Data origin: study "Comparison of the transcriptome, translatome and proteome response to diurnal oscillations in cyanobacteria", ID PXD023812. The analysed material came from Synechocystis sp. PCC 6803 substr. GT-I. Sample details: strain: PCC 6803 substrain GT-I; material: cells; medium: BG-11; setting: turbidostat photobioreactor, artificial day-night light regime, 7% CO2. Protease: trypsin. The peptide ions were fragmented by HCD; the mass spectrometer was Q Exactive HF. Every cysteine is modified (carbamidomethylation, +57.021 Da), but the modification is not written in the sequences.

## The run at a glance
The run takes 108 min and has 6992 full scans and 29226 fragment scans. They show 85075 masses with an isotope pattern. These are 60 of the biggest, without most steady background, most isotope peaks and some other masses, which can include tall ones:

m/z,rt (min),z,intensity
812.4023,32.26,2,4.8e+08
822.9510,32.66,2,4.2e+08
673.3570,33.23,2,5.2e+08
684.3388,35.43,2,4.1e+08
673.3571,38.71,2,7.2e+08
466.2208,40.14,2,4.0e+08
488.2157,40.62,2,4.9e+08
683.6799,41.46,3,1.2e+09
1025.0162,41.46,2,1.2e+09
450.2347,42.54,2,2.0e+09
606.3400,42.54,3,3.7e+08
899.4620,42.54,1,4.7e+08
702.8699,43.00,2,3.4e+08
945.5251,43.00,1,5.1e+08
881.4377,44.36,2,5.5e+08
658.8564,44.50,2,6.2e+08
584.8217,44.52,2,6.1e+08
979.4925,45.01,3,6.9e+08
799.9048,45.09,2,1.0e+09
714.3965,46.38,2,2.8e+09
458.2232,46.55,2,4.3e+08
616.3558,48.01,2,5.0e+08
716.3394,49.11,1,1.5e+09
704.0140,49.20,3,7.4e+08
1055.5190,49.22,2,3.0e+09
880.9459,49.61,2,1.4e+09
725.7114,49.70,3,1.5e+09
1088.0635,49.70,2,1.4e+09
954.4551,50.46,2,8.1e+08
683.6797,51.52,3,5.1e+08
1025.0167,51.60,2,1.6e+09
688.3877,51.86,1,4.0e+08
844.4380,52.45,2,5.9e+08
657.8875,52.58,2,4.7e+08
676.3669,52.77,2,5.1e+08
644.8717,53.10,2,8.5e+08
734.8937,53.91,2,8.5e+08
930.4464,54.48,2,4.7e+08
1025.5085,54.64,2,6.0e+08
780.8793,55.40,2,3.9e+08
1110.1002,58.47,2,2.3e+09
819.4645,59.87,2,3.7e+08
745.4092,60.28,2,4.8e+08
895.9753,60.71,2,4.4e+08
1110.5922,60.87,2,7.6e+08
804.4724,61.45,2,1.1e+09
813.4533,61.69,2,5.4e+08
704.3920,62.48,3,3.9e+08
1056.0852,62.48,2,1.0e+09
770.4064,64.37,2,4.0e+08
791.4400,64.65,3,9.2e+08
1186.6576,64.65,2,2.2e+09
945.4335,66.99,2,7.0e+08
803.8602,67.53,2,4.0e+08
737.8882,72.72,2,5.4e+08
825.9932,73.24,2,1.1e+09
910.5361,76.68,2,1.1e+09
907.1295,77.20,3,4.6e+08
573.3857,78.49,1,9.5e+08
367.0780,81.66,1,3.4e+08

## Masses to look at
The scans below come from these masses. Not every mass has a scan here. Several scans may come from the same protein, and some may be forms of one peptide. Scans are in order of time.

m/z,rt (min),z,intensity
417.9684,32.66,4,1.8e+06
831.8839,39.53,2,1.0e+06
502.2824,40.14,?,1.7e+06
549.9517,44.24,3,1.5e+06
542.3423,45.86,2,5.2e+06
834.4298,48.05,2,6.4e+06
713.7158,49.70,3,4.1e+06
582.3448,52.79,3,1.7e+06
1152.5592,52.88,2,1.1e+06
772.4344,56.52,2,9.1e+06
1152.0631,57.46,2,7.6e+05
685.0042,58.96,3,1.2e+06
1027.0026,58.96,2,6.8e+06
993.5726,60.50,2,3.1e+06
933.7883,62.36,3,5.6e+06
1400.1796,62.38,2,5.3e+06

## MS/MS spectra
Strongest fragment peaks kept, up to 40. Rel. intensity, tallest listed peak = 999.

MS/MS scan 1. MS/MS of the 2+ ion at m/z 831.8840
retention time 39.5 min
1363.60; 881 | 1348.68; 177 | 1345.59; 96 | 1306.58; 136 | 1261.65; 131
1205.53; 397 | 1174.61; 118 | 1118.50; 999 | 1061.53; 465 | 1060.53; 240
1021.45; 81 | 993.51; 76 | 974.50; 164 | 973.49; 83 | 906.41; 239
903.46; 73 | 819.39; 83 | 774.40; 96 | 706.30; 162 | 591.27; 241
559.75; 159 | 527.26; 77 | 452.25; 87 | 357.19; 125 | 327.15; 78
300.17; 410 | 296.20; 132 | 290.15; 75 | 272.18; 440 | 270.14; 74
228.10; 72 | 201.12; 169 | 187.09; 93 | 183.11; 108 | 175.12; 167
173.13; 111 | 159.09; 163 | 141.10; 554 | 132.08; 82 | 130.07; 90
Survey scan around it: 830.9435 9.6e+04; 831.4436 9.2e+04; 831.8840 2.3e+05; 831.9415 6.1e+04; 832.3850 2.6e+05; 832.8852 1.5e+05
Fragment ions:
m/z 175.12: y1 +R
m/z 290.15: y2 +D
m/z 591.27: y5 +TAE
m/z 706.30: y6 +D
m/z 819.39: y7 +I
m/z 906.41: y8 +S
m/z 1021.45: y9 +D
m/z 1118.50: y10 +P
m/z 559.75: y10++
m/z 1205.53: y11 +S
m/z 1306.58: y12 +T
m/z 1363.60: y13 +G
m/z 300.17: b2 +IW
m/z 357.19: b3 +G
m/z 1345.59: y13-H2O
m/z 527.26: b5-H2O
m/z 272.18: a2
m/z 173.13: int. SI-CO
m/z 183.11: int. SI-H2O
m/z 201.12: int. SI
m/z 159.09: immonium W
Proposed sequence: IWGTSPDSIDTAEDR, probability 0.99

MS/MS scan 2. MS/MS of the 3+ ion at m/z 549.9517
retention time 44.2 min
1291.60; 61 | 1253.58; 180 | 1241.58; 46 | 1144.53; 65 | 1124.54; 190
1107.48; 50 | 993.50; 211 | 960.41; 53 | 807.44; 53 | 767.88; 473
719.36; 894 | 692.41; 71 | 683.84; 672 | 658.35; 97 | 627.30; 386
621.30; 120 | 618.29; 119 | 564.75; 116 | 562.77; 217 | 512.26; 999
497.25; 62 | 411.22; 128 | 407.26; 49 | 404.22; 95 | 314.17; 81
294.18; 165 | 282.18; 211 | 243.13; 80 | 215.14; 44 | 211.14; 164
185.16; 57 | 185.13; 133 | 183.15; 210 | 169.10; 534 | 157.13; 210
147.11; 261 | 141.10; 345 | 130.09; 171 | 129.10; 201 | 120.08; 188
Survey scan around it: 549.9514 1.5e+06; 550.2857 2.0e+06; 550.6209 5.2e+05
Fragment ions:
m/z 147.11: y1 +K
m/z 294.18: y2 +F
m/z 407.26: y3 +L
m/z 692.41: y5 +RE
m/z 807.44: y6 +D
m/z 404.22: y6++
m/z 993.50: y8 +GE
m/z 497.25: y8++
m/z 1124.54: y9 +M
m/z 562.77: y9++
m/z 1253.58: y10 +E
m/z 627.30: y10++
m/z 683.84: y11++ +I
m/z 719.36: y12++ +A
m/z 767.88: y13++ +P
m/z 512.26: y13+++
m/z 211.14: b2 +LP
m/z 282.18: b3 +A
m/z 1241.58: b11
m/z 621.30: b11++
m/z 129.10: y1-H2O
m/z 130.09: y1-NH3
m/z 618.29: y10-H2O++
m/z 183.15: a2
m/z 141.10: int. PA-CO
m/z 157.13: int. AI-CO
m/z 169.10: int. PA
m/z 185.13: int. AI
m/z 215.14: int. IE-CO
m/z 243.13: int. IE
m/z 314.17: int. AIE
m/z 411.22: int. PAIE
m/z 120.08: immonium F
Proposed sequence: LPAIEMGEDRELFK, probability 0.99

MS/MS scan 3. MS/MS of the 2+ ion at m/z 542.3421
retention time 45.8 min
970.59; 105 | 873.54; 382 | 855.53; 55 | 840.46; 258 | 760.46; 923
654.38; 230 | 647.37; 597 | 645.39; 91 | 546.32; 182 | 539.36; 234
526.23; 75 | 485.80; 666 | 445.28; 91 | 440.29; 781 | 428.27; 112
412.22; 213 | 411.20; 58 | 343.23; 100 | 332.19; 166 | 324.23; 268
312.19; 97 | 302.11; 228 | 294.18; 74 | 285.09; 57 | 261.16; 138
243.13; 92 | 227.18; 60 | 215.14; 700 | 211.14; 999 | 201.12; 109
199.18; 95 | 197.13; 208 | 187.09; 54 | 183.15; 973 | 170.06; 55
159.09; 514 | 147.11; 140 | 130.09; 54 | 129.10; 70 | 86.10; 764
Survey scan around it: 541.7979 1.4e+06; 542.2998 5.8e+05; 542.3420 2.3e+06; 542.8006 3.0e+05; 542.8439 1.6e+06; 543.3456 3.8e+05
Fragment ions:
m/z 147.11: y1 +K
m/z 261.16: y3 +GG
m/z 332.19: y4 +A
m/z 445.28: y5 +I
m/z 546.32: y6 +T
m/z 647.37: y7 +T
m/z 760.46: y8 +I
m/z 873.54: y9 +I
m/z 970.59: y10 +P
m/z 485.80: y10++
m/z 211.14: b2 +LP
m/z 324.23: b3 +I
m/z 129.10: y1-H2O
m/z 130.09: y1-NH3
m/z 855.53: y9-H2O
m/z 428.27: y9-H2O++
m/z 183.15: a2
m/z 197.13: int. IT-H2O
m/z 199.18: int. II-CO
m/z 215.14: int. IT
m/z 227.18: int. II
m/z 86.10: immonium L/I
Proposed sequence: LPIITTIAGGK, probability 0.99

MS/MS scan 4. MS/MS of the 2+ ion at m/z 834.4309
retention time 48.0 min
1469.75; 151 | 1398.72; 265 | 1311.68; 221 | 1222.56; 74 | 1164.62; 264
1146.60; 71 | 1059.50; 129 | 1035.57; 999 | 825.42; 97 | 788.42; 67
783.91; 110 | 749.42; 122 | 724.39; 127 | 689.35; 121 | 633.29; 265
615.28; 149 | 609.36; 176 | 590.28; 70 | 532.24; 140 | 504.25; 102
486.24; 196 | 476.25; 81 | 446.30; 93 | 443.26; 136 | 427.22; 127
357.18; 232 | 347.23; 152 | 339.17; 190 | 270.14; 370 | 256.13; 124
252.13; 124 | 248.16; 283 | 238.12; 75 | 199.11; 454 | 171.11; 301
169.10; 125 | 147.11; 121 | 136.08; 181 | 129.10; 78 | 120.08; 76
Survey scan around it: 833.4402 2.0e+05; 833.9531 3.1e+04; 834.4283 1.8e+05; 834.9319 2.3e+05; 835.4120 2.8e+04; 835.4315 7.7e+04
Fragment ions:
m/z 147.11: y1 +K
m/z 248.16: y2 +T
m/z 347.23: y3 +V
m/z 446.30: y4 +V
m/z 609.36: y5 +Y
m/z 724.39: y6 +D
m/z 1035.57: y9 +PTI
m/z 1164.62: y10 +E
m/z 1311.68: y11 +F
m/z 1398.72: y12 +S
m/z 1469.75: y13 +A
m/z 783.91: y14++ +P
m/z 199.11: b2 +TP
m/z 270.14: b3 +A
m/z 357.18: b4 +S
m/z 504.25: b5 +F
m/z 633.29: b6 +E
m/z 1059.50: b10
m/z 1222.56: b11 +Y
m/z 129.10: y1-H2O
m/z 1146.60: y10-H2O
m/z 252.13: b3-H2O
m/z 339.17: b4-H2O
m/z 486.24: b5-H2O
m/z 615.28: b6-H2O
m/z 171.11: a2
m/z 476.25: a5
m/z 825.42: precursor-H2O++
m/z 169.10: int. PA
m/z 238.12: int. PAS-H2O
m/z 256.13: int. PAS
m/z 427.22: int. PTID
m/z 532.24: int. PASFE
m/z 590.28: int. PTIDY
m/z 689.35: int. PTIDYV
m/z 120.08: immonium F
m/z 136.08: immonium Y
Proposed sequence: TPASFEPTIDYVVTK, probability 0.99

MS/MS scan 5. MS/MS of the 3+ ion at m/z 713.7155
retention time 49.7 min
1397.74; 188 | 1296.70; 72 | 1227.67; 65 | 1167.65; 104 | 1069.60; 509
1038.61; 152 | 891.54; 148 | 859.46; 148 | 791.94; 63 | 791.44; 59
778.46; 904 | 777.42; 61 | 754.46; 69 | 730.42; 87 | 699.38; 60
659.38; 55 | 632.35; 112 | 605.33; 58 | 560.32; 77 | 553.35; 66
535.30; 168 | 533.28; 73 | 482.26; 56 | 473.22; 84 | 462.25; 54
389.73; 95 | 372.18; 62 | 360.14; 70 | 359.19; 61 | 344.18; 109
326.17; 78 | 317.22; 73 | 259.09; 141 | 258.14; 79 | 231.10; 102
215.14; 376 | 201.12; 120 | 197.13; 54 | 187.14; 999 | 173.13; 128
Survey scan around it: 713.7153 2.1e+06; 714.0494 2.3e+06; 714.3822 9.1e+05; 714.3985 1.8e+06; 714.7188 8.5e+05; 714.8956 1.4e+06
Fragment ions:
m/z 317.22: y3 +AVK
m/z 553.35: y5 +HV
m/z 778.46: y7 +PQ
m/z 389.73: y7++
m/z 891.54: y8 +I
m/z 1038.61: y9 +F
m/z 1167.65: y10 +E
m/z 1296.70: y11 +E
m/z 1397.74: y12 +T
m/z 699.38: y12++
m/z 777.42: y14++ +GV
m/z 215.14: b2 +TL
m/z 344.18: b3 +E
m/z 473.22: b4 +E
m/z 197.13: b2-H2O
m/z 326.17: b3-H2O
m/z 187.14: a2
m/z 173.13: int. VT-CO
m/z 201.12: int. VT
m/z 231.10: int. TE
m/z 258.14: int. GVT
m/z 259.09: int. EE
m/z 360.14: int. TEE
m/z 372.18: int. LEE
m/z 462.25: int. PQHV
m/z 533.28: int. PQHVA
m/z 632.35: int. PQHVAV
Proposed sequence: TLEELGVTEEFIPQHVAVK, probability 0.99

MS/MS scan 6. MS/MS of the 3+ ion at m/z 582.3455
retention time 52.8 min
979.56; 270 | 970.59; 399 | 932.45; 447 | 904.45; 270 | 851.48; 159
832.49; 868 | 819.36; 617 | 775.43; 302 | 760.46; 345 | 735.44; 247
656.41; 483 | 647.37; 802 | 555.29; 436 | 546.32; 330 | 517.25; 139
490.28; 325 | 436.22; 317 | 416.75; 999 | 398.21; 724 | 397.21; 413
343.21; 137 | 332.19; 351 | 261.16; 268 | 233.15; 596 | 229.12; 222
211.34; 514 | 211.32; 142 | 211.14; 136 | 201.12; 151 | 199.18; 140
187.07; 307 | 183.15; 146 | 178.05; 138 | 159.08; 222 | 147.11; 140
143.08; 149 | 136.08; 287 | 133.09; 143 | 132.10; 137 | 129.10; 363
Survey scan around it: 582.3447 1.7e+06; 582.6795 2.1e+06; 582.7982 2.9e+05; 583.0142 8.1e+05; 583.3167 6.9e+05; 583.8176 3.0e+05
Relative to scan 3, this peptide measures about 661.35 Da heavier. The peaks in common include that scan's y1, y3, y4, y6, y7, y8 and y10.
Fragment ions:
m/z 147.11: y1 +K
m/z 261.16: y3 +GG
m/z 332.19: y4 +A
m/z 546.32: y6 +TI
m/z 647.37: y7 +T
m/z 760.46: y8 +I
m/z 970.59: y10 +PI
m/z 143.08: b2 +AA
m/z 775.43: b7
m/z 129.10: y1-H2O
m/z 136.08: immonium Y
Proposed sequence: AALDYKLPIITTIAGGK, probability 0.99

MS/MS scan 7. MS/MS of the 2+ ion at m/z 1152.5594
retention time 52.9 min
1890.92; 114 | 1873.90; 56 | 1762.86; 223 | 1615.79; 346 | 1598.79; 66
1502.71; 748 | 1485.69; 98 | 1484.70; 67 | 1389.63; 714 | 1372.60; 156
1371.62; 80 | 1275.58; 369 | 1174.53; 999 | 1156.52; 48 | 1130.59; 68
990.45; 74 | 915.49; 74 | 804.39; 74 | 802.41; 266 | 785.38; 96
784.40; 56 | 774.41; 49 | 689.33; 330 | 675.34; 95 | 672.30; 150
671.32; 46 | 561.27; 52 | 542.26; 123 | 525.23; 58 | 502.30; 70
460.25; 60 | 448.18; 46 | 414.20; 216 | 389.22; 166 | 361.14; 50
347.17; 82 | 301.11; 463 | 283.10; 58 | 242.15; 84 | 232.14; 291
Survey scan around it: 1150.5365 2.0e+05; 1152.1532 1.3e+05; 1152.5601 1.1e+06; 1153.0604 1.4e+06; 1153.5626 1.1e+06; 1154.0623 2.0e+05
Fragment ions:
m/z 232.14: y2 +GR
m/z 347.17: y3 +D
m/z 460.25: y4 +L
m/z 675.34: y6 +SQ
m/z 804.39: y7 +E
m/z 990.45: y9 +GE
m/z 1174.53: y11 +PS
m/z 1275.58: y12 +T
m/z 1389.63: y13 +N
m/z 1502.71: y14 +I
m/z 1615.79: y15 +I
m/z 1762.86: y16 +F
m/z 1890.92: y17 +Q
m/z 301.11: b3 +N(deam)GQ
m/z 414.20: b4 +I
m/z 542.26: b5 +Q
m/z 689.33: b6 +F
m/z 802.41: b7 +I
m/z 915.49: b8 +I
m/z 1130.59: b10 +NT
m/z 1156.52: y11-H2O
m/z 1371.62: y13-H2O
m/z 1372.60: y13-NH3
m/z 1484.70: y14-H2O
m/z 1485.69: y14-NH3
m/z 1873.90: y17-NH3
m/z 283.10: b3-H2O
m/z 525.23: b5-NH3
m/z 671.32: b6-H2O
m/z 672.30: b6-NH3
m/z 784.40: b7-H2O
m/z 785.38: b7-NH3
m/z 774.41: a7
m/z 242.15: int. QI
m/z 389.22: int. IQF
m/z 502.30: int. IQFI
Proposed sequence: N(deam)GQIQFIINTPSGEESQLDGR, probability 0.90

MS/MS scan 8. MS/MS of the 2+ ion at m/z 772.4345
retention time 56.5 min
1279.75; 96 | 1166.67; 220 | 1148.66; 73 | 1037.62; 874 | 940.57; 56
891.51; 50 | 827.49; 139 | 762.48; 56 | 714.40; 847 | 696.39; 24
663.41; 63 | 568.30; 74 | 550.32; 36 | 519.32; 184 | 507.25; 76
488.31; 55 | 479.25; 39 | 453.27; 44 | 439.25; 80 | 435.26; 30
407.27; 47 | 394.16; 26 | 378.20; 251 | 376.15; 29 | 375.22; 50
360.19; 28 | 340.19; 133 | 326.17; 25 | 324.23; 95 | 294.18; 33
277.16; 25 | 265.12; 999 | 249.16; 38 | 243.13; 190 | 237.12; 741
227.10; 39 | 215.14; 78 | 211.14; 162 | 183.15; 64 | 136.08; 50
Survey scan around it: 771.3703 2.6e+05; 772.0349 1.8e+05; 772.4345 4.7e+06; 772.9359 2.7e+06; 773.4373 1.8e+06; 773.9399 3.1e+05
Fragment ions:
m/z 375.22: y3 +VEK
m/z 488.31: y4 +I
m/z 714.40: y6 +PE
m/z 827.49: y7 +I
m/z 940.57: y8 +L
m/z 1037.62: y9 +P
m/z 519.32: y9++
m/z 1166.67: y10 +E
m/z 1279.75: y11 +I
m/z 265.12: b2 +TY
m/z 378.20: b3 +I
m/z 507.25: b4 +E
m/z 696.39: y6-H2O
m/z 1148.66: y10-H2O
m/z 360.19: b3-H2O
m/z 237.12: a2
m/z 479.25: a4
m/z 183.15: int. PL-CO
m/z 211.14: int. PL
m/z 215.14: int. IE-CO
m/z 227.10: int. EP
m/z 243.13: int. IE
m/z 249.16: int. YI-CO
m/z 277.16: int. YI
m/z 324.23: int. PLI
m/z 340.19: int. IEP
m/z 439.25: int. PEIV
m/z 453.27: int. IEPL
m/z 550.32: int. PLIPE
m/z 568.30: int. PEIVE
m/z 663.41: int. PLIPEI
m/z 136.08: immonium Y
Proposed sequence: TYIEPLIPEIVEK, probability 0.99

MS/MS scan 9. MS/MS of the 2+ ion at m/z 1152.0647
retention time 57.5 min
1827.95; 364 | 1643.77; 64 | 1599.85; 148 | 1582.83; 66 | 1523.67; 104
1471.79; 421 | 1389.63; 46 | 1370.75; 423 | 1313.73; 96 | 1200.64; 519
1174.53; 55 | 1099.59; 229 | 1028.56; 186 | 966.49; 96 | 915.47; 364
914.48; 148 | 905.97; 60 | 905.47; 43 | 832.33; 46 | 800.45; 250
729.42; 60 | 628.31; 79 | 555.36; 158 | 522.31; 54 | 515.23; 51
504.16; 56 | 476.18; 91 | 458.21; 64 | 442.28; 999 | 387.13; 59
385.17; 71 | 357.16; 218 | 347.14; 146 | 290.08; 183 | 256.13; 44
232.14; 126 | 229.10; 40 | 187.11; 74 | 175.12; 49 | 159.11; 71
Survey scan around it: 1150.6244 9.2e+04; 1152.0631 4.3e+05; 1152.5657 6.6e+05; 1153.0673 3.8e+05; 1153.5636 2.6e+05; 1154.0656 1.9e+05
Compared with scan 7, the neutral mass is about 0.99 Da lighter. Shared peaks include scan 7's y2, y11 and y13.
Fragment ions:
m/z 175.12: y1 +R
m/z 232.14: y2 +G
m/z 1174.53: y11
m/z 1389.63: y13 +NT
m/z 1028.56: b9
Proposed sequence: NGQIQFIINTPSGEESQLDGR, probability 0.60

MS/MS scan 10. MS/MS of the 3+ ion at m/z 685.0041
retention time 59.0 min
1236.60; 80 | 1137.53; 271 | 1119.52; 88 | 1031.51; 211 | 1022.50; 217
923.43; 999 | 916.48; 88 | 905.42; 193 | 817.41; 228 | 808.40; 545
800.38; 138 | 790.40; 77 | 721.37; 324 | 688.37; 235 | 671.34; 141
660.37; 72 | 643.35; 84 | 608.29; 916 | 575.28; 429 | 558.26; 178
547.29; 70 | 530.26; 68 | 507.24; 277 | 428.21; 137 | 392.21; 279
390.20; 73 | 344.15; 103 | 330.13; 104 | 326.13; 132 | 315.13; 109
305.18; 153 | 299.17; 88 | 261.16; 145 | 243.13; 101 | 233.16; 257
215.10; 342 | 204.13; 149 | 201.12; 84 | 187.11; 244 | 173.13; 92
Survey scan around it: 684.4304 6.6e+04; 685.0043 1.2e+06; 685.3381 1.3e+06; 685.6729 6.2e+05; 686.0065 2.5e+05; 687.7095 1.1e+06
Fragment ions:
m/z 204.13: y2 +GK
m/z 305.18: y3 +T
m/z 392.21: y4 +S
m/z 507.24: y5 +D
m/z 608.29: y6 +T
m/z 721.37: y7 +L
m/z 808.40: y8 +S
m/z 923.43: y9 +D
m/z 1022.50: y10 +V
m/z 1137.53: y11 +D
m/z 1236.60: y12 +V
m/z 261.16: b2 +FL
m/z 390.20: b3 +E
m/z 575.28: b5 +NA
m/z 688.37: b6 +I
m/z 817.41: b7 +E
m/z 916.48: b8 +V
m/z 1031.51: b9 +D
m/z 187.11: y2-NH3
m/z 790.40: y8-H2O
m/z 905.42: y9-H2O
m/z 1119.52: y11-H2O
m/z 558.26: b5-NH3
m/z 671.34: b6-NH3
m/z 800.38: b7-NH3
m/z 233.16: a2
m/z 547.29: a5
m/z 660.37: a6
m/z 173.13: int. SL-CO
m/z 201.12: int. SL
m/z 215.10: int. VD
m/z 243.13: int. LE
m/z 299.17: int. NAI
m/z 315.13: int. ENA
m/z 326.13: int. EVD-H2O
m/z 330.13: int. DVD
m/z 344.15: int. EVD
m/z 428.21: int. LENA
Proposed sequence: FLENAIEVDVDSLTDSTGK, probability 0.99

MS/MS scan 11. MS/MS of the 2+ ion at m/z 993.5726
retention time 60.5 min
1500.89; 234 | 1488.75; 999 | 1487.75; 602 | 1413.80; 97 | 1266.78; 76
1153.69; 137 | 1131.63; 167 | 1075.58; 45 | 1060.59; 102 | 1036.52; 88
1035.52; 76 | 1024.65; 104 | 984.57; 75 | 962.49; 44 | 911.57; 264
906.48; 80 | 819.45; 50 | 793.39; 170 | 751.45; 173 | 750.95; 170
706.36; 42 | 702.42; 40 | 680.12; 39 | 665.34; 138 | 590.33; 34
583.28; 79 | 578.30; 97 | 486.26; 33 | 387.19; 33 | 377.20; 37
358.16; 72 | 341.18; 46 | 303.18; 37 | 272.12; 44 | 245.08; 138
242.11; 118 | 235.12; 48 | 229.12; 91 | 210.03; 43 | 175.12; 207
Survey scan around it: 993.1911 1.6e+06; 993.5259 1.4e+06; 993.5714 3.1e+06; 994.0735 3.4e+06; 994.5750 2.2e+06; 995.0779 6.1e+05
Fragment ions:
m/z 175.12: y1 +R
m/z 911.57: y9
m/z 1024.65: y10 +L
m/z 1153.69: y11 +E
m/z 1266.78: y12 +L
m/z 702.42: y13++ +H
m/z 1500.89: y14 +P
m/z 750.95: y14++
m/z 272.12: b3 +DVG
m/z 486.26: b5 +LT
m/z 962.49: b9
m/z 1075.58: b10 +L
m/z 984.57: precursor-H2O++
m/z 590.33: int. PHLEL
m/z 751.45: y14++ M+1
Proposed sequence: DVGLTPHLELPGVTIGVIR, probability 0.90

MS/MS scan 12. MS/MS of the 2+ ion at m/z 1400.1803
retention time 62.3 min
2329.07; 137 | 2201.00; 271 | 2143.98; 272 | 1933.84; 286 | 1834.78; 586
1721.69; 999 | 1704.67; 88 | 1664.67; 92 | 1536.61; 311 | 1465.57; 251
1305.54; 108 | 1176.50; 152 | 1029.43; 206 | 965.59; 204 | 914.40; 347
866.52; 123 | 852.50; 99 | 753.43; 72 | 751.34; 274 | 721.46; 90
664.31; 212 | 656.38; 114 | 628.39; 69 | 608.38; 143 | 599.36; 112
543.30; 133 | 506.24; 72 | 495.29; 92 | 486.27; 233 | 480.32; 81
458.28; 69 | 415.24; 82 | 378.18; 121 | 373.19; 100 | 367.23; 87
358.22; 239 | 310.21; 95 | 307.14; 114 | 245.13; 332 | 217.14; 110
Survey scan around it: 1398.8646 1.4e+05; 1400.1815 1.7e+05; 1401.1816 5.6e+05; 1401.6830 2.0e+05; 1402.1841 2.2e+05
Fragment ions:
m/z 307.14: y2 +CK
m/z 378.18: y3 +A
m/z 506.24: y4 +Q
m/z 664.31: y6 +GT
m/z 751.34: y7 +S
m/z 914.40: y8 +Y
m/z 1029.43: y9 +D
m/z 1176.50: y10 +F
m/z 1305.54: y11 +E
m/z 1465.57: y12 +C
m/z 1536.61: y13 +A
m/z 1664.67: y14 +Q
m/z 1721.69: y15 +G
m/z 1834.78: y16 +I
m/z 1933.84: y17 +V
m/z 2143.98: y19 +PI
m/z 2201.00: y20 +G
m/z 2329.07: y22 +GA
m/z 245.13: b2 +IM
m/z 358.22: b3 +I
m/z 599.36: b6 +LGA
m/z 656.38: b7 +G
m/z 753.43: b8 +P
m/z 866.52: b9 +I
m/z 965.59: b10 +V
m/z 1704.67: y15-NH3
m/z 217.14: a2
m/z 628.39: a7
m/z 310.21: int. PIV
m/z 367.23: int. GPIV
m/z 415.24: int. MILG
m/z 480.32: int. PIVIG
m/z 608.38: int. PIVIGQ
Proposed sequence: IMILGAGPIVIGQACEFDYSGTQACK, probability 0.99

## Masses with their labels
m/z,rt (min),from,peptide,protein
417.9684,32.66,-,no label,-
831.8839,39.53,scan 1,IWGTSPDSIDTAEDR,carB
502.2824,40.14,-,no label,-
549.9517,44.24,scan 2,LPAIEMGEDRELFK,carB
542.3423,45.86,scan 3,LPIITTIAGGK,carB
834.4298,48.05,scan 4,TPASFEPTIDYVVTK,carB
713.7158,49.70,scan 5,TLEELGVTEEFIPQHVAVK,carB
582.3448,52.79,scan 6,AALDYKLPIITTIAGGK,carB
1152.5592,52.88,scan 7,N(deam)GQIQFIINTPSGEESQLDGR,carB
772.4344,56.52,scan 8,TYIEPLIPEIVEK,carB
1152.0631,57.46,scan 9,NGQIQFIINTPSGEESQLDGR (uncertain),"carB, if the peptide is right"
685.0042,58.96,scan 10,FLENAIEVDVDSLTDSTGK,carB
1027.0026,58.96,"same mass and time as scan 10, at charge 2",FLENAIEVDVDSLTDSTGK,carB
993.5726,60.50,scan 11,DVGLTPHLELPGVTIGVIR,Sll0553 protein (Q55390)
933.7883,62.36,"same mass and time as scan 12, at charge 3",IMILGAGPIVIGQACEFDYSGTQACK,carB
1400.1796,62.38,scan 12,IMILGAGPIVIGQACEFDYSGTQACK,carB

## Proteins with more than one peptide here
- Scans 1, 2, 3, 4, 5, 6, 7, 8, 10 and 12: 10 peptides of Carbamoyl phosphate synthase large chain (carB, Q55756). These scans cover residues 10-35, 64-76, 120-133, 344-358, 668-682, 762-780, 881-899, 1016-1036 and 1041-1057 of its 1081 residues. Scan 9 may belong here too.